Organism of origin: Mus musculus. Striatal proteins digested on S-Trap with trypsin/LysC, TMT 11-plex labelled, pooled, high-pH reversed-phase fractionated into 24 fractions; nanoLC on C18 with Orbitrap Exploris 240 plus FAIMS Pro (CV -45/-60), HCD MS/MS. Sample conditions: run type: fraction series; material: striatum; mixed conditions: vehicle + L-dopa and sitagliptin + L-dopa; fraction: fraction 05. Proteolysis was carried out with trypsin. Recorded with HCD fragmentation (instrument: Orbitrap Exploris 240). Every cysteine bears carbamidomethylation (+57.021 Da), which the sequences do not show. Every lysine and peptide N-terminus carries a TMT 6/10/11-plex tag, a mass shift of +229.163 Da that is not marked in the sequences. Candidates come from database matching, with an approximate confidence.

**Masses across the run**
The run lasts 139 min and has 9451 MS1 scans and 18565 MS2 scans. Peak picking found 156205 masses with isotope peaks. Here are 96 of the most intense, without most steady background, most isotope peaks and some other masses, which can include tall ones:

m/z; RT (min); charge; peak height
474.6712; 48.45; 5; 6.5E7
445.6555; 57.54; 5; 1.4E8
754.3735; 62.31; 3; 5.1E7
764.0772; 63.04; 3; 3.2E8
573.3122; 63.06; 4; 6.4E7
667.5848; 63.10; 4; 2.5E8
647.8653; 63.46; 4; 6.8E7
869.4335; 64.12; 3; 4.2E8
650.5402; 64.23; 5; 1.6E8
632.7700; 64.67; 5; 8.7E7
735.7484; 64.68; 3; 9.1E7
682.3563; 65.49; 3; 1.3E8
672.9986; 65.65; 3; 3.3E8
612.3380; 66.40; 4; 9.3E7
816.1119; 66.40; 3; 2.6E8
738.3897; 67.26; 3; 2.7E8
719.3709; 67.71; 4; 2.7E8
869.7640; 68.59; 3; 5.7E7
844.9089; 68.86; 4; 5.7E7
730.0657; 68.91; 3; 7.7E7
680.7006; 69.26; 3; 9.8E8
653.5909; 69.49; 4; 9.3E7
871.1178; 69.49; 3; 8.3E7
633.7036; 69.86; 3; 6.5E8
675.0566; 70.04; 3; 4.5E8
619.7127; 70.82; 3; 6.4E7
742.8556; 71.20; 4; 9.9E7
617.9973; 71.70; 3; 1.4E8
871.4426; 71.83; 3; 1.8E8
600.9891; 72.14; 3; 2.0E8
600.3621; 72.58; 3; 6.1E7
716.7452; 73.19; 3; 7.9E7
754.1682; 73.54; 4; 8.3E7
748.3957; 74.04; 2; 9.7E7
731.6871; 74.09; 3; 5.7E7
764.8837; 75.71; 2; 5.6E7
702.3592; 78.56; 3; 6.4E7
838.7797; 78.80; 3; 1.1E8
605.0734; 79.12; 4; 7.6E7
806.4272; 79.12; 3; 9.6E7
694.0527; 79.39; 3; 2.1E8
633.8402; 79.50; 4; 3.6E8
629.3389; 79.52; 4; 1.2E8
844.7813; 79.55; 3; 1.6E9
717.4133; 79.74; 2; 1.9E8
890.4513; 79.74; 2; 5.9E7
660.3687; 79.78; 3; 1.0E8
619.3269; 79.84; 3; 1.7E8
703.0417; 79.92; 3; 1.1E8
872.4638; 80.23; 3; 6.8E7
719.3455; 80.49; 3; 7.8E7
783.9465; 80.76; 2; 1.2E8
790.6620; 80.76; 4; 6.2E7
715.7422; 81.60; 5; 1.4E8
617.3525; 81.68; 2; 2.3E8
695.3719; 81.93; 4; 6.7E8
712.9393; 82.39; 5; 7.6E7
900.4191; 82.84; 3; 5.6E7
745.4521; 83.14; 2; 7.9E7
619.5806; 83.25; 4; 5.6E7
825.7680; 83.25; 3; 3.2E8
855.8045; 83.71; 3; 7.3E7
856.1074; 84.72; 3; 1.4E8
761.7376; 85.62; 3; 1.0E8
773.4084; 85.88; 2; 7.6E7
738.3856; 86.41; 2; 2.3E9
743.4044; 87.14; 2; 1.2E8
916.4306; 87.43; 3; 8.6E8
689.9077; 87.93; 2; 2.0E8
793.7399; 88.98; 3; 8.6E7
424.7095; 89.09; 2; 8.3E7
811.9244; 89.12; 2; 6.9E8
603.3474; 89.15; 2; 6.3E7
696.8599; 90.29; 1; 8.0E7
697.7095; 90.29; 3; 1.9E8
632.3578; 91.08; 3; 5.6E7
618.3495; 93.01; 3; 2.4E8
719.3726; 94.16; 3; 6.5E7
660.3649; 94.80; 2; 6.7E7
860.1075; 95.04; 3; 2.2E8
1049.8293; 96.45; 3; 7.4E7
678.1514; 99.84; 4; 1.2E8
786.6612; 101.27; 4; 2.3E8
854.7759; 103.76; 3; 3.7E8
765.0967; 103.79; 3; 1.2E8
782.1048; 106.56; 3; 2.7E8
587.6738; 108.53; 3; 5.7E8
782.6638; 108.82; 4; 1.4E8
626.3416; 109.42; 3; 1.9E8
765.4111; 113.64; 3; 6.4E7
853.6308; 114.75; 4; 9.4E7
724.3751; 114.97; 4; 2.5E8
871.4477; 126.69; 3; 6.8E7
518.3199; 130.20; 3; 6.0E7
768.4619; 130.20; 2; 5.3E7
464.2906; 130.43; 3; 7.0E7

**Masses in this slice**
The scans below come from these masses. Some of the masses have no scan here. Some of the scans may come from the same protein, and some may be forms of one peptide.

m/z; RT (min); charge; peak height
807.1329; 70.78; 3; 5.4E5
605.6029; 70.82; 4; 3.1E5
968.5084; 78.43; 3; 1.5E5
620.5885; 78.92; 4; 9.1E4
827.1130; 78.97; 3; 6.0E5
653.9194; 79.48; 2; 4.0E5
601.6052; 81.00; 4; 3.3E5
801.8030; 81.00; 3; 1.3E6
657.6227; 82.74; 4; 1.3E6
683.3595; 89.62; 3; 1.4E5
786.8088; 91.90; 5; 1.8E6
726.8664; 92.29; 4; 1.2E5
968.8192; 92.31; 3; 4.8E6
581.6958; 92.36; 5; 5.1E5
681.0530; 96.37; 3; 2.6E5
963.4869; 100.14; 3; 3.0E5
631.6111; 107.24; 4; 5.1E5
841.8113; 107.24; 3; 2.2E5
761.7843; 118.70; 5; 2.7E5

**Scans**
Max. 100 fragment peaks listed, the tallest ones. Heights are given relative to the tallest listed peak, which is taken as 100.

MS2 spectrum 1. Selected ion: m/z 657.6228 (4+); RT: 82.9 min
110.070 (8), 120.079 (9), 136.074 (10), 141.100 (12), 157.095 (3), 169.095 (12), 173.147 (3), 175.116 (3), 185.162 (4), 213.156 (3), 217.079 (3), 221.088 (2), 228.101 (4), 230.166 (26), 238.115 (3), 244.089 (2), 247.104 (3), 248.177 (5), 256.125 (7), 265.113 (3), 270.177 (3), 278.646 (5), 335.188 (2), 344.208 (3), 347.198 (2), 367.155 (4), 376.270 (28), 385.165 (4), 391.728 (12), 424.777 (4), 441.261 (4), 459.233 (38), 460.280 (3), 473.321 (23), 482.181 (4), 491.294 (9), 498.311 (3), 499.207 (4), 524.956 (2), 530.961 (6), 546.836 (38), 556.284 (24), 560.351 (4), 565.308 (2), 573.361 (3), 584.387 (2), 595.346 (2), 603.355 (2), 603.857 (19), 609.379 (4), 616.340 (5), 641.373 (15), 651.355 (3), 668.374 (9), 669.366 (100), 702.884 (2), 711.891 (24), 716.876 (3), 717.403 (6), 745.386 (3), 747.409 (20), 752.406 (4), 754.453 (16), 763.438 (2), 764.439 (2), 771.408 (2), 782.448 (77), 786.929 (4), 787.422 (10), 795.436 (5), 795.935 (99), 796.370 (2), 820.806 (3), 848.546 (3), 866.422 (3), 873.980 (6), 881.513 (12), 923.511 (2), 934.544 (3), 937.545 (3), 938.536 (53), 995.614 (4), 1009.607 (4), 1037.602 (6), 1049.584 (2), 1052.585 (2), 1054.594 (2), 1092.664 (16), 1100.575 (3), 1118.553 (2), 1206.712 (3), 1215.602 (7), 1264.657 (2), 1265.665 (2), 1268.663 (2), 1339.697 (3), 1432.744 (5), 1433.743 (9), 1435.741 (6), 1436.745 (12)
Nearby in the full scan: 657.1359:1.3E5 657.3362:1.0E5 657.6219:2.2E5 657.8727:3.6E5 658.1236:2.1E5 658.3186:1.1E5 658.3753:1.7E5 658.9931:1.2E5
Peptide: NDPLLVGVPASENPFKDK
Estimated probability: 99%
Matched peaks: 120.079 (Imm-F), 141.100 (internal-PA-CO), 157.095 (internal-VG), 169.095 (internal-PA), 185.162 (internal-LV-CO), 213.156 (internal-LV), 217.079 (internal-SE), 230.166 (cleaved tag), 238.115 (internal-PAS-H2O), 244.089 (internal-EN), 256.125 (internal-PAS), 270.177 (internal-LVG), 344.208 (b1), 376.270 (y1), 385.165 (internal-PASE), 424.777 (y3²⁺), 459.233 (b2), 491.294 (y2), 498.311 (y4²⁺), 499.207 (internal-PASEN), 530.961 (y10³⁺), 546.836 (y5²⁺), 556.284 (b3), 595.346 (y6-NH3²⁺), 603.857 (y6²⁺), 641.373 (a4), 651.355 (b4-H2O), 668.374 (y7²⁺), 669.366 (b4), 702.884 (y8-H2O²⁺), 711.891 (y8²⁺), 717.403 (internal-PFKD), 747.409 (y9²⁺), 754.453 (a5), 764.439 (b5-H2O), 782.448 (b5), 786.929 (y10-H2O²⁺), 787.422 (y10-NH3²⁺), 795.935 (y10²⁺), 848.546 (y3), 873.980 (y12²⁺), 881.513 (b6), 923.511 (y13²⁺), 938.536 (b7), 995.614 (y4), 1009.607 (a8), 1037.602 (b8), 1092.664 (y5), 1206.712 (y6)

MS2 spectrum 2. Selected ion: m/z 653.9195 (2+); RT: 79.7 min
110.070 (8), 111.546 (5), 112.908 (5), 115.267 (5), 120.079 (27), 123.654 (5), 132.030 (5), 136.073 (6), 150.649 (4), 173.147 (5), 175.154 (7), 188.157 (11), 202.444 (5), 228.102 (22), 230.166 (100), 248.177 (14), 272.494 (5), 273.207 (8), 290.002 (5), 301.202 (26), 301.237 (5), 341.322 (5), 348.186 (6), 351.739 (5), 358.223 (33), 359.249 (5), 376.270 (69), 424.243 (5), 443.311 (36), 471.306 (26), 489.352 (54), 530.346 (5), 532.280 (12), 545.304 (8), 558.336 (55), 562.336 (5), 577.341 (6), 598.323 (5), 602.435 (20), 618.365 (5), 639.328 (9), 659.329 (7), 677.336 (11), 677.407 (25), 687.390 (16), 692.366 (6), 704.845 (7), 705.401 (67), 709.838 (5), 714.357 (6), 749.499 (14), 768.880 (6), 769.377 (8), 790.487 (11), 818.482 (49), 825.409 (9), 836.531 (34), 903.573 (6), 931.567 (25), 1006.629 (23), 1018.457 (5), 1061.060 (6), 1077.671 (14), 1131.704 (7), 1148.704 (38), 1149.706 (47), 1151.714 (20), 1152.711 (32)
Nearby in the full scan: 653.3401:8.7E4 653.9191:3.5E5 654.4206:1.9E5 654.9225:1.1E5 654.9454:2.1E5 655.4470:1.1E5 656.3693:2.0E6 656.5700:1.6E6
Peptide: AGISFIIK
Estimated probability: 99%
Matched peaks: 120.079 (Imm-F), 230.166 (cleaved tag), 273.207 (a1), 301.202 (b1), 348.186 (internal-ISF), 358.223 (b2), 376.270 (y1), 443.311 (a3), 471.306 (b3), 489.352 (y2), 558.336 (b4), 602.435 (y3), 677.407 (a5), 687.390 (b5-H2O), 705.401 (b5), 749.499 (y4), 790.487 (a6), 818.482 (b6), 836.531 (y5), 903.573 (a7), 931.567 (b7), 1006.629 (y7)

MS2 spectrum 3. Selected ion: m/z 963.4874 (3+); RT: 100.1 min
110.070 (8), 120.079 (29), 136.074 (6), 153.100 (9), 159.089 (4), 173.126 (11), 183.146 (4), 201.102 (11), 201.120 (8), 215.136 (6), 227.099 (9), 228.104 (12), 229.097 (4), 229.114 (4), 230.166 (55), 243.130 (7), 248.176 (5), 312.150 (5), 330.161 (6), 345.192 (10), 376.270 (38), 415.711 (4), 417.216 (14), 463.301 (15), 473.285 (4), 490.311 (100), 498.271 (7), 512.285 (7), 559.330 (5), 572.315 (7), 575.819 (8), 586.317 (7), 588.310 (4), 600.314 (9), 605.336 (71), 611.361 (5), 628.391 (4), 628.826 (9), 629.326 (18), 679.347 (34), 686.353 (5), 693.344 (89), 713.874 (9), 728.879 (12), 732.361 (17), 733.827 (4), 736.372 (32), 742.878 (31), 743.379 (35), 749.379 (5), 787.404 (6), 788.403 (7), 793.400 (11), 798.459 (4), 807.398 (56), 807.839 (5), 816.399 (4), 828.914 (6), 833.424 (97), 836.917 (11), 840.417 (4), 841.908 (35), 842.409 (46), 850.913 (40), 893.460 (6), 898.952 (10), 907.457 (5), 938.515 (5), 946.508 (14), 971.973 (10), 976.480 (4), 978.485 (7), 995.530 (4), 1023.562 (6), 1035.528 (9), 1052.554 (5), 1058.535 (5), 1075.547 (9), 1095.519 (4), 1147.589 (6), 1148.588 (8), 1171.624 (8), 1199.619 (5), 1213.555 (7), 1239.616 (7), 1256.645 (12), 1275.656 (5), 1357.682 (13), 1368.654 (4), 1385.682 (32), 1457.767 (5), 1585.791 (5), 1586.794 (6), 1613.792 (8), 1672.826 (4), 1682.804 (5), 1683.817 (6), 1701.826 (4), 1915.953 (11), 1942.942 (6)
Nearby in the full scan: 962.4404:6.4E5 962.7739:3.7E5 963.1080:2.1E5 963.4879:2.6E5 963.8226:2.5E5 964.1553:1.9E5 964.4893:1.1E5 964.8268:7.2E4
Peptide: IREYFGGFGEVESIELPMDNK
Estimated probability: 99%
Matched peaks: 120.079 (Imm-F), 136.074 (Imm-Y), 173.126 (internal-SI-CO), 201.102 (internal-PM-CO), 201.120 (internal-SI), 215.136 (internal-IE-CO), 229.097 (internal-PM), 229.114 (internal-EV), 230.166 (cleaved tag), 243.130 (internal-IE), 312.150 (internal-ESI-H2O), 330.161 (internal-ESI), 376.270 (y1), 417.216 (y5²⁺), 473.285 (y2-NH3), 490.311 (y2), 498.271 (b6²⁺), 588.310 (y3-NH3), 600.314 (b8²⁺), 605.336 (y3), 611.361 (b3-NH3), 628.391 (b3), 628.826 (b9²⁺), 629.326 (y9-H2O²⁺), 693.344 (b10²⁺), 736.372 (y4), 742.878 (b11²⁺), 743.379 (y11-H2O²⁺), 807.398 (b12²⁺), 816.399 (y5-NH3), 833.424 (y5), 841.908 (b13-H2O²⁺), 842.409 (b13-H2O²⁺ iso1), 850.913 (b13²⁺), 907.457 (b14²⁺), 938.515 (b5), 946.508 (y6), 971.973 (b15²⁺), 995.530 (b6), 1035.528 (b7-NH3), 1052.554 (b7), 1075.547 (y7), 1171.624 (a8), 1199.619 (b8), 1239.616 (b9-NH3), 1256.645 (b9), 1275.656 (y9), 1357.682 (a10), 1368.654 (b10-NH3), 1385.682 (b10), 1585.791 (a12), 1586.794 (a12 iso1), 1613.792 (b12), 1682.804 (b13-H2O), 1683.817 (b13-H2O iso1), 1942.942 (b15)

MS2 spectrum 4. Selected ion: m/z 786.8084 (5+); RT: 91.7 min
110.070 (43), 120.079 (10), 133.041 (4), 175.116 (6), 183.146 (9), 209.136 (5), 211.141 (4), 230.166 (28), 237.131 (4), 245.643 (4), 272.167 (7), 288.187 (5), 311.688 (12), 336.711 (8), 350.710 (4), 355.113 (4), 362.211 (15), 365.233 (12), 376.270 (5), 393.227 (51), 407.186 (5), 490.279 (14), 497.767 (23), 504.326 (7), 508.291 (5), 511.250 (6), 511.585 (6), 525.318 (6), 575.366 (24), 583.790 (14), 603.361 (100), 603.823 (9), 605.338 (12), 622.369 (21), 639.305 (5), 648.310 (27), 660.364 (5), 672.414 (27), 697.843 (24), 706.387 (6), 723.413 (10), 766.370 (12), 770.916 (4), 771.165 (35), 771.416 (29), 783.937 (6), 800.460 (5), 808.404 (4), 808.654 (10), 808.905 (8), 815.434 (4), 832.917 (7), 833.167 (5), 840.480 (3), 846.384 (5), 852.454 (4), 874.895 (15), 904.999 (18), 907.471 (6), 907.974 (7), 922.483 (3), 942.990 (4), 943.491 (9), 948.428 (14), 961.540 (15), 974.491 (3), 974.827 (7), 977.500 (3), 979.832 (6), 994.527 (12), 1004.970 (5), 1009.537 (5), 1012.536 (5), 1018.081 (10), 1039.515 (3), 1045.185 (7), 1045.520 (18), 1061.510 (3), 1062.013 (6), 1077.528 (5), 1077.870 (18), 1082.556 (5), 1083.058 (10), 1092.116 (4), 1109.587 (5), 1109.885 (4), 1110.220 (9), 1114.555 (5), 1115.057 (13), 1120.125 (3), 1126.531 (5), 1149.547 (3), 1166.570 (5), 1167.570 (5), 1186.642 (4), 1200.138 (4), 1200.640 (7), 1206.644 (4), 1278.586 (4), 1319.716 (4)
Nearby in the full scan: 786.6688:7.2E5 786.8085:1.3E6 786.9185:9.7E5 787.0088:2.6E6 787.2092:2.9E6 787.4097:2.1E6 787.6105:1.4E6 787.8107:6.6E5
Peptide: YPIPPPDAKELELLFGCHVEGDAAETPPRPR
Estimated probability: 99%
Matched peaks: 110.070 (Imm-H), 120.079 (Imm-F), 133.041 (Imm-C(cam)), 175.116 (y1), 183.146 (internal-PI-CO), 209.136 (internal-HV-CO), 211.141 (internal-PI), 230.166 (cleaved tag), 237.131 (internal-HV), 272.167 (y2), 311.688 (y5²⁺), 355.113 (internal-GCH), 362.211 (y6²⁺), 365.233 (a1), 393.227 (b1), 407.186 (internal-PPPD), 490.279 (b2), 497.767 (y9²⁺), 508.291 (y4-NH3), 511.250 (y14³⁺), 511.585 (y14³⁺ iso1), 525.318 (y4), 575.366 (a3), 583.790 (y11²⁺), 603.361 (b3), 605.338 (y5-NH3), 622.369 (y5), 639.305 (y12-H2O²⁺), 648.310 (y12²⁺), 697.843 (y13²⁺), 706.387 (y6-NH3), 723.413 (y6), 766.370 (y14²⁺), 783.937 (b10²⁺), 840.480 (b11²⁺), 846.384 (y15²⁺), 852.454 (y7), 874.895 (y16²⁺), 904.999 (b12²⁺), 948.428 (y17²⁺), 961.540 (b13²⁺), 974.491 (y24³⁺), 974.827 (y24³⁺ iso1), 977.500 (y9-NH3), 994.527 (y9), 1004.970 (y18²⁺), 1009.537 (b7), 1018.081 (b14²⁺), 1045.185 (y26³⁺), 1045.520 (y26³⁺ iso1), 1061.510 (y19²⁺), 1062.013 (y19²⁺ iso1), 1077.528 (y27³⁺), 1077.870 (y27³⁺ iso1), 1109.885 (y28³⁺), 1110.220 (y28³⁺ iso1), 1120.125 (b16²⁺), 1149.547 (y11-NH3), 1166.570 (y11), 1167.570 (y11 iso1), 1200.138 (b17²⁺), 1200.640 (b17²⁺ iso1), 1278.586 (y12-NH3)

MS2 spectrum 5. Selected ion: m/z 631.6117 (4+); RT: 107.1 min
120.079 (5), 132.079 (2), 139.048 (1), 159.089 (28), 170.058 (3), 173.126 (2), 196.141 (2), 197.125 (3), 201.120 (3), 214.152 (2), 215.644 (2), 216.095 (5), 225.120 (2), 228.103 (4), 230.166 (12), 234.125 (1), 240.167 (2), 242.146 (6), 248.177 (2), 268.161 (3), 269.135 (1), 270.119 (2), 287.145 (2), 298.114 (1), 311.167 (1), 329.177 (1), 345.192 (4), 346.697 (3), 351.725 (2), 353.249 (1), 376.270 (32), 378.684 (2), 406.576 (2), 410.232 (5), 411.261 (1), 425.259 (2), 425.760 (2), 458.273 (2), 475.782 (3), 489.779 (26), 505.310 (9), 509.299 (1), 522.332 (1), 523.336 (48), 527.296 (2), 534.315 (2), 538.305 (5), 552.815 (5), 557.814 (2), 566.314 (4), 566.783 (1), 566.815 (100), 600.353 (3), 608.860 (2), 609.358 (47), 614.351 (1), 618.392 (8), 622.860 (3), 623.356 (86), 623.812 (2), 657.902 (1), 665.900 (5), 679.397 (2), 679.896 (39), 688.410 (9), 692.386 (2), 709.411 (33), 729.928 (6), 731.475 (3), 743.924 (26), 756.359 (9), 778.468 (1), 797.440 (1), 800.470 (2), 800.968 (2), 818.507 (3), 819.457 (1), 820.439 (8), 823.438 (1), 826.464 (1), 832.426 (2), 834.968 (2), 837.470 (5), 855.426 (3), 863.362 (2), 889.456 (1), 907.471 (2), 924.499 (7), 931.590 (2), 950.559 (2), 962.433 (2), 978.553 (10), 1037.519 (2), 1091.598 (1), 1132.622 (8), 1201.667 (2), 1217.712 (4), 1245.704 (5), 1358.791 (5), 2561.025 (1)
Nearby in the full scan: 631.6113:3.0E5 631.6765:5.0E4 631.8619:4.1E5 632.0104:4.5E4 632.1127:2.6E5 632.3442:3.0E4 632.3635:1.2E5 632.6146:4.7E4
Peptide: DKFEPGILQLSQWFK
Estimated probability: 99%
Matched peaks: 120.079 (Imm-F), 159.089 (Imm-W), 173.126 (internal-LS-CO), 201.120 (internal-LS), 214.152 (internal-LQ-CO), 216.095 (internal-SQ), 230.166 (cleaved tag), 242.146 (internal-LQ), 268.161 (internal-PGI), 311.167 (internal-QLS-H2O), 329.177 (internal-QLS), 345.192 (b1), 346.697 (y3-NH3²⁺), 351.725 (b2²⁺), 376.270 (y1), 425.259 (b3²⁺), 489.779 (b4²⁺), 509.299 (internal-PGILQ), 523.336 (y2), 538.305 (b5²⁺), 557.814 (b6-H2O²⁺), 566.815 (b6²⁺), 614.351 (b7-H2O²⁺), 623.356 (b7²⁺), 679.896 (b8²⁺), 692.386 (y3-NH3), 709.411 (y3), 743.924 (b9²⁺), 800.470 (b10²⁺), 800.968 (b10²⁺ iso1), 819.457 (y4-H2O), 820.439 (y4-NH3), 837.470 (y4), 907.471 (y5-NH3), 924.499 (y5), 950.559 (a4), 978.553 (b4), 1132.622 (b6), 1217.712 (a7), 1245.704 (b7), 1358.791 (b8)

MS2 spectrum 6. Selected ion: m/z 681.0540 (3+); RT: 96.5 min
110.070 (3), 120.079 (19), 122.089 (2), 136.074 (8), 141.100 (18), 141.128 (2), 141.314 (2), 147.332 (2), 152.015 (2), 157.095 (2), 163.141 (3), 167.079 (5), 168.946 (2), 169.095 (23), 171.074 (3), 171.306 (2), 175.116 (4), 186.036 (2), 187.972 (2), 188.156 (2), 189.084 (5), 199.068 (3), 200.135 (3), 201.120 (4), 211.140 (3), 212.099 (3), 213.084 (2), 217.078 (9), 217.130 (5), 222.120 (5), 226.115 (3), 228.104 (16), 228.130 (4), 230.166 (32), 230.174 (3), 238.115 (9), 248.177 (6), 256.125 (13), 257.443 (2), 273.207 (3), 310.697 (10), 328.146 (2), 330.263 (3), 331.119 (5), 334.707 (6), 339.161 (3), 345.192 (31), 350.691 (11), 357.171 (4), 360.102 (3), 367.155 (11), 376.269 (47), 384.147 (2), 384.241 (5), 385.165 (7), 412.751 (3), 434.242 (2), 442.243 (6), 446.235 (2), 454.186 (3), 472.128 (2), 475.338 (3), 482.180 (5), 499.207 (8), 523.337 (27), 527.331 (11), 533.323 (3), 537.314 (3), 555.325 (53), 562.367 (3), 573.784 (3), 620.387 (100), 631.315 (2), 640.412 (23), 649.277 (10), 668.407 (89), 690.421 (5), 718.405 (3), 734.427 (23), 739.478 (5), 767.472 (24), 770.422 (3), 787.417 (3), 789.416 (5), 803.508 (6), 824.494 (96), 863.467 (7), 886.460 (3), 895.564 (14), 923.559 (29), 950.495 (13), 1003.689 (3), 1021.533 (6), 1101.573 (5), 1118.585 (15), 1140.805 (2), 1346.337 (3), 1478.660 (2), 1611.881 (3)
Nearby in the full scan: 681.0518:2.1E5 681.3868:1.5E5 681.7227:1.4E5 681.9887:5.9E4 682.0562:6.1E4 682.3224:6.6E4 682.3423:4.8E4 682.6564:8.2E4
Against scan 1, this peptide measures about 586.32 Da lighter. Shared peaks include scan 1's y1. Moved by the same mass, divided by the ion's charge: scan 1's y6 to 620.387 (y3 here), y6²⁺ to 310.697 (y3²⁺ here).
Peptide: DPLLVGVPASENPFK
Estimated probability: 99%
Matched peaks: 120.079 (Imm-F), 141.100 (internal-PA-CO), 157.095 (internal-VG), 169.095 (internal-PA), 189.084 (internal-SE-CO), 199.068 (internal-SE-H2O), 211.140 (internal-PL), 212.099 (internal-NP), 217.078 (internal-SE), 230.166 (cleaved tag), 238.115 (internal-PAS-H2O), 256.125 (internal-PAS), 310.697 (y3²⁺), 331.119 (internal-SEN), 345.192 (b1), 376.269 (y1), 385.165 (internal-PASE), 442.243 (b2), 499.207 (internal-PASEN), 523.337 (y2), 527.331 (a3), 537.314 (b3-H2O), 555.325 (b3), 620.387 (y3), 640.412 (a4), 668.407 (b4), 734.427 (y4), 739.478 (a5), 767.472 (b5), 824.494 (b6), 863.467 (y5), 895.564 (a7), 923.559 (b7), 950.495 (y6), 1021.533 (y7), 1118.585 (y8)

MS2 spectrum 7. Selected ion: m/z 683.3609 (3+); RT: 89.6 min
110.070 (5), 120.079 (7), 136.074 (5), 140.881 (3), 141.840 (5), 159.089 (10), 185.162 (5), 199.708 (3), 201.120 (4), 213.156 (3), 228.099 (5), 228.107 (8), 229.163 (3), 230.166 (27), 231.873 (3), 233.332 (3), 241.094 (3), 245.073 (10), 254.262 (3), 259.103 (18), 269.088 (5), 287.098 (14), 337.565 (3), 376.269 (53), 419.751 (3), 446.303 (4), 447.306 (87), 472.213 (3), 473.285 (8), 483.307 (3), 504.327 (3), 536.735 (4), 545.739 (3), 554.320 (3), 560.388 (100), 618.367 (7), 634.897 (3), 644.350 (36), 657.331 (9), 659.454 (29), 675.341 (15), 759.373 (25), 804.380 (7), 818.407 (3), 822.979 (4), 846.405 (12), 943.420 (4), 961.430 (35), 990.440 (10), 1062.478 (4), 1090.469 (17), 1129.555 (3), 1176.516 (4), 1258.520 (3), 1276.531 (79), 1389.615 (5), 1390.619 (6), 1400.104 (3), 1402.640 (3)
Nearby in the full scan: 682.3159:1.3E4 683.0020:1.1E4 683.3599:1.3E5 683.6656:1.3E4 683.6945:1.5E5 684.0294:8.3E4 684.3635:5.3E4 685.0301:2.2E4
Peptide: unidentified

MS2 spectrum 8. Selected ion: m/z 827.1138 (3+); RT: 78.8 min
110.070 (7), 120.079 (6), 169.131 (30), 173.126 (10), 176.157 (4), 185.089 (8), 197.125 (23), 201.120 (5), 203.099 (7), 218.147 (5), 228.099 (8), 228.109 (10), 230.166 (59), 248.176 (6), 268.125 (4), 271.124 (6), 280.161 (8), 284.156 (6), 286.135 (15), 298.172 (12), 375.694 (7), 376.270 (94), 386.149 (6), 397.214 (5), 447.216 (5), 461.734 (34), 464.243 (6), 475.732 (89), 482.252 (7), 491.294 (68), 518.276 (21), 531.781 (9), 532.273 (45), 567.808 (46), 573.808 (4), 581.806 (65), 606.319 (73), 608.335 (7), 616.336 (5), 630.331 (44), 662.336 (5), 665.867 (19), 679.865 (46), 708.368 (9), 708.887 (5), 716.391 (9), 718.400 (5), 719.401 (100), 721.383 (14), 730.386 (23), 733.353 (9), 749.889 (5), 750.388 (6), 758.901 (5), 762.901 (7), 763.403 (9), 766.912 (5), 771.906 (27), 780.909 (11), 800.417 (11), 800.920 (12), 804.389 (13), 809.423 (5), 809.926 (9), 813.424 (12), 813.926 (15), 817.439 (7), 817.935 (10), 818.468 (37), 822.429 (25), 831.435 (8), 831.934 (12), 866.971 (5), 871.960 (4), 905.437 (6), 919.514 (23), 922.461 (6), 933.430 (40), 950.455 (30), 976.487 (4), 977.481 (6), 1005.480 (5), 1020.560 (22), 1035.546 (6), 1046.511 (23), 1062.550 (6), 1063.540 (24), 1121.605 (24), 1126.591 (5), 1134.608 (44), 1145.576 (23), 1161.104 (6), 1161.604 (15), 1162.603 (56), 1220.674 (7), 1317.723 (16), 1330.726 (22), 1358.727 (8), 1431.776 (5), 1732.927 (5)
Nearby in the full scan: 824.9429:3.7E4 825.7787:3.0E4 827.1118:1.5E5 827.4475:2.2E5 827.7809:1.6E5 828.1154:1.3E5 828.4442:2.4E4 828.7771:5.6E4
Peptide: GCFRAEIVPVTTTVLDDK
Estimated probability: 99%
Matched peaks: 120.079 (Imm-F), 169.131 (internal-VP-CO), 173.126 (internal-VT-CO), 185.089 (internal-TT-H2O), 197.125 (internal-VP), 201.120 (internal-VT), 203.099 (internal-TT), 230.166 (cleaved tag), 280.161 (internal-PVT-H2O), 298.172 (internal-PVT), 375.694 (b4²⁺), 376.270 (y1), 447.216 (b2), 475.732 (b6²⁺), 491.294 (y2), 532.273 (b7²⁺), 581.806 (b8²⁺), 606.319 (y3), 630.331 (b9²⁺), 679.865 (b10²⁺), 719.401 (y4), 721.383 (b11-H2O²⁺), 730.386 (b11²⁺), 733.353 (b4-NH3), 771.906 (b12-H2O²⁺), 780.909 (b12²⁺), 804.389 (b5-NH3), 818.468 (y5), 822.429 (b13-H2O²⁺), 831.435 (b13²⁺), 831.934 (b13²⁺ iso1), 871.960 (b14-H2O²⁺), 919.514 (y6), 922.461 (a6), 933.430 (b6-NH3), 950.455 (b6), 1020.560 (y7), 1035.546 (a7), 1046.511 (b7-NH3), 1063.540 (b7), 1121.605 (y8), 1134.608 (a8), 1145.576 (b8-NH3), 1162.603 (b8), 1220.674 (y9), 1317.723 (y10), 1330.726 (a10), 1358.727 (b10)

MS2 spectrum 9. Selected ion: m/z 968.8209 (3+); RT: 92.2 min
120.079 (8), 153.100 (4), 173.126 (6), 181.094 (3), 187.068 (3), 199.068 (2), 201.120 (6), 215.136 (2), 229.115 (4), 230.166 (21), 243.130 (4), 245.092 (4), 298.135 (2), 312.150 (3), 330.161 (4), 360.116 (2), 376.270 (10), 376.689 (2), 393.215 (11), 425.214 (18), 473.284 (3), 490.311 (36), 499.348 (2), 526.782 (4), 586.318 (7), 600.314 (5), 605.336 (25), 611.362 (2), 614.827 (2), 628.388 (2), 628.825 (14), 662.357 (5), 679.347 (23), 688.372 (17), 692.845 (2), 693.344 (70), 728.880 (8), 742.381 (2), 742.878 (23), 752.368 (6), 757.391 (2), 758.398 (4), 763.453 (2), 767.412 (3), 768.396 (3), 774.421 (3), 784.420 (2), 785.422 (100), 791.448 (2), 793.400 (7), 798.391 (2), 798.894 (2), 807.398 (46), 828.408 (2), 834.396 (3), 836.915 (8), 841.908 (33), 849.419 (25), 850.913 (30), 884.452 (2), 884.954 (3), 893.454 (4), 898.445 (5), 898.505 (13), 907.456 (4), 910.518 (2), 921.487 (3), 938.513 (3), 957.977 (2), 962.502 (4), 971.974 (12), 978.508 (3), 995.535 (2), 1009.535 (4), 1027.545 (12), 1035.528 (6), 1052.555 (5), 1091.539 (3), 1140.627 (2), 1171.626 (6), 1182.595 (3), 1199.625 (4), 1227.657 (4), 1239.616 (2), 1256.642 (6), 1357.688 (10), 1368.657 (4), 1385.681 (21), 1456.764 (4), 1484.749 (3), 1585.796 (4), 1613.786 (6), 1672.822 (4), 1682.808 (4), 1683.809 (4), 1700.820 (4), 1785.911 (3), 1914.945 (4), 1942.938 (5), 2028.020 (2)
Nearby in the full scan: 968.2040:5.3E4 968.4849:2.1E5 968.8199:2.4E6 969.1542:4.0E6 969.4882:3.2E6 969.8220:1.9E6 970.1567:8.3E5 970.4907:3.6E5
Against scan 3, this peptide measures about 16.00 Da heavier. Recurring here: scan 3's b12²⁺, b13²⁺, b14²⁺, b15, b15²⁺, y1, y2 and y3. Shifted by that mass, divided by the ion's charge: that scan's y4 to 752.368, y5 to 849.419, y5²⁺ to 425.214, y6 to 962.502, y7 to 1091.539.
Peptide: IREYFGGFGEVESIELPM[Oxidation]DNK
Estimated probability: 99%
Matched peaks: 120.079 (Imm-F), 173.126 (internal-SI-CO), 187.068 (internal-GE), 201.120 (internal-SI), 215.136 (internal-IE-CO), 229.115 (internal-EV), 230.166 (cleaved tag), 243.130 (internal-IE), 245.092 (internal-PM[Oxidation]), 312.150 (internal-ESI-H2O), 330.161 (internal-ESI), 360.116 (internal-PM[Oxidation]D), 376.270 (y1), 376.689 (y4²⁺), 393.215 (y5-CH4SO²⁺), 425.214 (y5²⁺), 473.284 (y2-NH3), 490.311 (y2), 499.348 (b2), 526.782 (b7²⁺), 600.314 (b8²⁺), 605.336 (y3), 611.362 (b3-NH3), 628.388 (b3), 628.825 (b9²⁺), 688.372 (y4-CH4SO), 693.344 (b10²⁺), 742.878 (b11²⁺), 752.368 (y4), 763.453 (a4), 774.421 (b4-NH3), 785.422 (y5-CH4SO), 791.448 (b4), 798.391 (b12-H2O²⁺), 798.894 (b12-H2O²⁺ iso1), 807.398 (b12²⁺), 841.908 (b13-H2O²⁺), 849.419 (y5), 850.913 (b13²⁺), 898.445 (b14-H2O²⁺), 898.505 (y6-CH4SO), 907.456 (b14²⁺), 910.518 (a5), 921.487 (b5-NH3), 938.513 (b5), 962.502 (y6), 971.974 (b15²⁺), 978.508 (b6-NH3), 995.535 (b6), 1027.545 (y7-CH4SO), 1035.528 (b7-NH3), 1052.555 (b7), 1091.539 (y7), 1140.627 (y8-CH4SO), 1171.626 (a8), 1182.595 (b8-NH3), 1199.625 (b8), 1227.657 (y9-CH4SO), 1239.616 (b9-NH3), 1256.642 (b9), 1357.688 (a10), 1368.657 (b10-NH3), 1385.681 (b10), 1484.749 (b11), 1585.796 (a12), 1613.786 (b12), 1672.822 (a13), 1682.808 (b13-H2O), 1683.809 (b13-H2O iso1), 1700.820 (b13), 1914.945 (a15), 1942.938 (b15)

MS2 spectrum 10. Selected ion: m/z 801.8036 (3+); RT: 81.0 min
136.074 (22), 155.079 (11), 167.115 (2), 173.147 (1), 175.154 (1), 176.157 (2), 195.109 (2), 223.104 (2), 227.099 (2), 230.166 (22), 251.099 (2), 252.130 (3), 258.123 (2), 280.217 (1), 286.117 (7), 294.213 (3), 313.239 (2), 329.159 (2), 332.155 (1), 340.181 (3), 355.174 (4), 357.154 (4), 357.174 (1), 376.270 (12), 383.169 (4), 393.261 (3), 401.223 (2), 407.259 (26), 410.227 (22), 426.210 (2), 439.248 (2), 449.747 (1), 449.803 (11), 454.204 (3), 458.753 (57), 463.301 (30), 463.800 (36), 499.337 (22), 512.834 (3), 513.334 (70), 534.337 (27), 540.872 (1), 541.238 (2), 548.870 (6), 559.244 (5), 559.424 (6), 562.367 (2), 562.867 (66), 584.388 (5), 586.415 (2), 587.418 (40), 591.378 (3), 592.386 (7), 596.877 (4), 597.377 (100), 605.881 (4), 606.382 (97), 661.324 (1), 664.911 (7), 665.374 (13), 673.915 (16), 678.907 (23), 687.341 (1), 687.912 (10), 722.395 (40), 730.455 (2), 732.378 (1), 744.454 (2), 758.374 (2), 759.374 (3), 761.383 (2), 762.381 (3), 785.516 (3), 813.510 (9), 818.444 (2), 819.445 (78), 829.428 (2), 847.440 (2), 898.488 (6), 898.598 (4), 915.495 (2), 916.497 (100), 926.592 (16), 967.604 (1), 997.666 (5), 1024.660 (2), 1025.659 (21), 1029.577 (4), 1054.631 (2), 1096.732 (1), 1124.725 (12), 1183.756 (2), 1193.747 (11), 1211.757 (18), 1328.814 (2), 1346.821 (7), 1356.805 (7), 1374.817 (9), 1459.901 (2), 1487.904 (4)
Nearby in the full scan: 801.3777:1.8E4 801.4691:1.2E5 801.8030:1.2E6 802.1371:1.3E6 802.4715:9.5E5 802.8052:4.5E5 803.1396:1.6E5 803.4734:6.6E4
Peptide: KPELVVSYLPPGMASK
Estimated probability: 99%
Matched peaks: 136.074 (Imm-Y), 155.079 (internal-PG), 167.115 (internal-PP-CO), 195.109 (internal-PP), 223.104 (internal-SY-CO), 227.099 (internal-PE), 230.166 (cleaved tag), 251.099 (internal-SY), 252.130 (internal-PPG), 286.117 (internal-PGM), 294.213 (b1²⁺), 340.181 (internal-PEL), 357.154 (internal-PGMA), 376.270 (y1), 383.169 (internal-PPGM), 401.223 (y6-H2O²⁺), 407.259 (b3²⁺), 410.227 (y6²⁺), 439.248 (internal-PELV), 449.747 (y7-H2O²⁺), 454.204 (internal-PPGMA), 458.753 (y7²⁺), 463.301 (y2), 463.800 (b4²⁺), 513.334 (b5²⁺), 534.337 (y3), 541.238 (internal-PPGMAS), 559.424 (a1), 562.867 (b6²⁺), 587.418 (b1), 597.377 (b7-H2O²⁺), 606.382 (b7²⁺), 665.374 (y4), 678.907 (b8-H2O²⁺), 687.912 (b8²⁺), 722.395 (y5), 744.454 (b9²⁺), 785.516 (a3), 813.510 (b3), 819.445 (y6), 898.488 (y7-H2O), 898.598 (a4), 916.497 (y7), 926.592 (b4), 997.666 (a5), 1025.659 (b5), 1029.577 (y8), 1096.732 (a6), 1124.725 (b6), 1183.756 (a7), 1193.747 (b7-H2O), 1211.757 (b7), 1346.821 (a8), 1356.805 (b8-H2O), 1374.817 (b8), 1459.901 (a9), 1487.904 (b9)

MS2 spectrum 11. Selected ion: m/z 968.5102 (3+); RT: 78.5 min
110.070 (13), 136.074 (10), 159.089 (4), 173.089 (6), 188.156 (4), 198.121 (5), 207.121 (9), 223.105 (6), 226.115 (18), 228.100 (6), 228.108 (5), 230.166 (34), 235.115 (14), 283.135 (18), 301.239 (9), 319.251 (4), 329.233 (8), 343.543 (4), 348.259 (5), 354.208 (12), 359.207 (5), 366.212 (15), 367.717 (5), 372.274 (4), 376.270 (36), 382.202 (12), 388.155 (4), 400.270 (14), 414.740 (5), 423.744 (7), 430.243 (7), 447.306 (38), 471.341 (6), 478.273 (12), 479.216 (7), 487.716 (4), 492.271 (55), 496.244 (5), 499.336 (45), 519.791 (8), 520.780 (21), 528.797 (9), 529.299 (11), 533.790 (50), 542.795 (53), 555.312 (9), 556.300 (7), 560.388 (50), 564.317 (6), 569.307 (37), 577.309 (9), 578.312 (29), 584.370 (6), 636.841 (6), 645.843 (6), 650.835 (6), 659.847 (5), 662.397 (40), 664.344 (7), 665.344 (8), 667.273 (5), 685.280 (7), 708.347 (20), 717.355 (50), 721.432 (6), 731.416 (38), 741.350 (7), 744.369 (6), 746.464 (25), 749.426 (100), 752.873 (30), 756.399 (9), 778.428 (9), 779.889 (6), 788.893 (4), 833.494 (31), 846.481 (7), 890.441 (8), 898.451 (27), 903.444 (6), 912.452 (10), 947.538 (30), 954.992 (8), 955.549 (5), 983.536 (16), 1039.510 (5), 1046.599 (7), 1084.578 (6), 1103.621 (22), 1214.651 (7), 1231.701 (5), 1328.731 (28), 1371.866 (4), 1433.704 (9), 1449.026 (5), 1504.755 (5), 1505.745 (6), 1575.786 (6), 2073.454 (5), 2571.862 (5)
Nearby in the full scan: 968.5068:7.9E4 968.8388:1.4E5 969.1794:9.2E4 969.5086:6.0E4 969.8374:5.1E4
Peptide: VAVYSPHTAYDAAPQGVNSWLAK
Estimated probability: 99%
Matched peaks: 110.070 (Imm-H), 136.074 (Imm-Y), 159.089 (Imm-W), 173.089 (internal-TA), 198.121 (internal-PQ-CO), 207.121 (internal-PH-CO), 226.115 (internal-PQ), 230.166 (cleaved tag), 235.115 (internal-PH), 283.135 (internal-PQG), 301.239 (a1), 329.233 (b1), 372.274 (a2), 376.270 (y1), 382.202 (internal-PQGV), 388.155 (internal-NSW), 400.270 (b2), 447.306 (y2), 471.341 (a3), 492.271 (b7²⁺), 496.244 (internal-PQGVN), 499.336 (b3), 533.790 (b8-H2O²⁺), 542.795 (b8²⁺), 560.388 (y3), 569.307 (b9-H2O²⁺), 578.312 (b9²⁺), 650.835 (b10-H2O²⁺), 659.847 (b10²⁺), 662.397 (b4), 685.280 (internal-PHTAYD), 708.347 (b11-H2O²⁺), 717.355 (b11²⁺), 721.432 (a5), 731.416 (b5-H2O), 746.464 (y4), 749.426 (b5), 752.873 (b12²⁺), 833.494 (y5), 846.481 (b6), 947.538 (y6), 983.536 (b7), 1046.599 (y7), 1084.578 (b8), 1103.621 (y8), 1214.651 (y9-NH3), 1328.731 (y10), 1433.704 (b11), 1575.786 (b13)

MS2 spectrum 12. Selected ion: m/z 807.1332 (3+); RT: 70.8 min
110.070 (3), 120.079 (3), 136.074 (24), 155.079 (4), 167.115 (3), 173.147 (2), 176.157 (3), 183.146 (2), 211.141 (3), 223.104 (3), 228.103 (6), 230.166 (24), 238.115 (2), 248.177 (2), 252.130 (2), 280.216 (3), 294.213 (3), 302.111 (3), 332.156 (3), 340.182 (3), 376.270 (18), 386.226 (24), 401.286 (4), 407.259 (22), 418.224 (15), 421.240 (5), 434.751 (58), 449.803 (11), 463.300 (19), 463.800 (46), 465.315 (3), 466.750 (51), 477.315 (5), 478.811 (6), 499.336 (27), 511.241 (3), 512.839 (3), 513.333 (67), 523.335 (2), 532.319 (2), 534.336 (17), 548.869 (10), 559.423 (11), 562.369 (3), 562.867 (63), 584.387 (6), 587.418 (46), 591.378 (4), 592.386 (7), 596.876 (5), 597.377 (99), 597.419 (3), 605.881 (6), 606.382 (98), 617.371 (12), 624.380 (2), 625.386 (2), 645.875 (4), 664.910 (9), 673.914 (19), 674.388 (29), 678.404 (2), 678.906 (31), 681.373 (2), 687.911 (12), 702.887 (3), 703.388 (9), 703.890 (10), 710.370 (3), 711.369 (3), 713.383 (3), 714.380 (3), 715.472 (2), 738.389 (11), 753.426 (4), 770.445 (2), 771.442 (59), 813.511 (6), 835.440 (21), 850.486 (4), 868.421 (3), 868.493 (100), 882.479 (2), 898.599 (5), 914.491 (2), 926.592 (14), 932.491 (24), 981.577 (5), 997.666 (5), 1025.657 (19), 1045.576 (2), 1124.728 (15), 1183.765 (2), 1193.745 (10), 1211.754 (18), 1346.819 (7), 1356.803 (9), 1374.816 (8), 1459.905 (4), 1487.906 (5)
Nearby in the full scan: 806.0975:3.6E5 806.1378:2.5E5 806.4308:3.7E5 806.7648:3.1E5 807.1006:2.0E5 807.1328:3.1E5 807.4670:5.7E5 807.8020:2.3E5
Against scan 10, the neutral mass is about 15.99 Da heavier. Shared peaks include that scan's b7, b7²⁺, b8, b8²⁺, b9, y1, y2 and y3. Shifted by that mass, divided by the ion's charge: scan 10's y4 to 681.373, y5 to 738.389, y6 to 835.440, y6²⁺ to 418.224, y7 to 932.491.
Peptide: KPELVVSYLPPGM[Oxidation]ASK
Estimated probability: 99%
Matched peaks: 136.074 (Imm-Y), 155.079 (internal-PG), 183.146 (internal-LP-CO), 211.141 (internal-LP), 230.166 (cleaved tag), 252.130 (internal-PPG), 294.213 (b1²⁺), 302.111 (internal-PGM[Oxidation]), 340.182 (internal-PEL), 376.270 (y1), 386.226 (y6-CH4SO²⁺), 407.259 (b3²⁺), 418.224 (y6²⁺), 434.751 (y7-CH4SO²⁺), 463.300 (y2), 463.800 (b4²⁺), 466.750 (y7²⁺), 513.333 (b5²⁺), 534.336 (y3), 559.423 (a1), 562.867 (b6²⁺), 587.418 (b1), 597.377 (b7-H2O²⁺), 606.382 (b7²⁺), 617.371 (y4-CH4SO), 674.388 (y5-CH4SO), 678.906 (b8-H2O²⁺), 681.373 (y4), 687.911 (b8²⁺), 738.389 (y5), 771.442 (y6-CH4SO), 813.511 (b3), 835.440 (y6), 868.493 (y7-CH4SO), 898.599 (a4), 914.491 (y7-H2O), 926.592 (b4), 932.491 (y7), 981.577 (y8-CH4SO), 997.666 (a5), 1025.657 (b5), 1045.576 (y8), 1124.728 (b6), 1183.765 (a7), 1193.745 (b7-H2O), 1211.754 (b7), 1346.819 (a8), 1356.803 (b8-H2O), 1374.816 (b8), 1459.905 (a9), 1487.906 (b9)

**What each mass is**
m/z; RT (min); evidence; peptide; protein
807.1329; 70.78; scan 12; KPELVVSYLPPGM[Oxidation]ASK; Gtf2i
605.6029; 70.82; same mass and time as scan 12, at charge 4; KPELVVSYLPPGM[Oxidation]ASK; Gtf2i
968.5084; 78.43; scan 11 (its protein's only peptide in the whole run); VAVYSPHTAYDAAPQGVNSWLAK; Nif3l1 (rests on one peptide)
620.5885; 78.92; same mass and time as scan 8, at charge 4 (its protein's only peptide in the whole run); GCFRAEIVPVTTTVLDDK; Acaa1a (rests on one peptide)
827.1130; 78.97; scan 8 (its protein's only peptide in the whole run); GCFRAEIVPVTTTVLDDK; Acaa1a (rests on one peptide)
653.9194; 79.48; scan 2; AGISFIIK; Gtf2i
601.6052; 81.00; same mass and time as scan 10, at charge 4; KPELVVSYLPPGMASK; Gtf2i
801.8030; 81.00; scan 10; KPELVVSYLPPGMASK; Gtf2i
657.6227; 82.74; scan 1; NDPLLVGVPASENPFKDK; Gng7
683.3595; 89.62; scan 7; unlabelled; -
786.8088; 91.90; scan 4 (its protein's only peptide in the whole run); YPIPPPDAKELELLFGCHVEGDAAETPPRPR; Map2k1 (rests on one peptide)
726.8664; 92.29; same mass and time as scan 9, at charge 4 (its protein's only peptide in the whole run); IREYFGGFGEVESIELPM[Oxidation]DNK; Hnrnpd (rests on one peptide)
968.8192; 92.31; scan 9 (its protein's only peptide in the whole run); IREYFGGFGEVESIELPM[Oxidation]DNK; Hnrnpd (rests on one peptide)
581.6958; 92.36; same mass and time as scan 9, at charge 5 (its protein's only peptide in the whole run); IREYFGGFGEVESIELPM[Oxidation]DNK; Hnrnpd (rests on one peptide)
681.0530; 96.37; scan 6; DPLLVGVPASENPFK; Gng7
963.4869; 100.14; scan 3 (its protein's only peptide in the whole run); IREYFGGFGEVESIELPMDNK; Hnrnpd (rests on one peptide)
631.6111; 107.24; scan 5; DKFEPGILQLSQWFK; Ptgr2
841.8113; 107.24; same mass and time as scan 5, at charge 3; DKFEPGILQLSQWFK; Ptgr2
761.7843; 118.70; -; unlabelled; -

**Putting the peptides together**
- Scans 1 and 6: 2 peptides of Guanine nucleotide-binding protein G(I)/G(S)/G(O) subunit gamma-7 (Gng7, Q61016). These scans cover residues 45-62 of its 68 residues.
- Scans 2, 10 and 12: 2 peptides of General transcription factor II-I (Gtf2i, Q9ESZ8). These scans cover residues 178-185 and 645-660 of its 998 residues.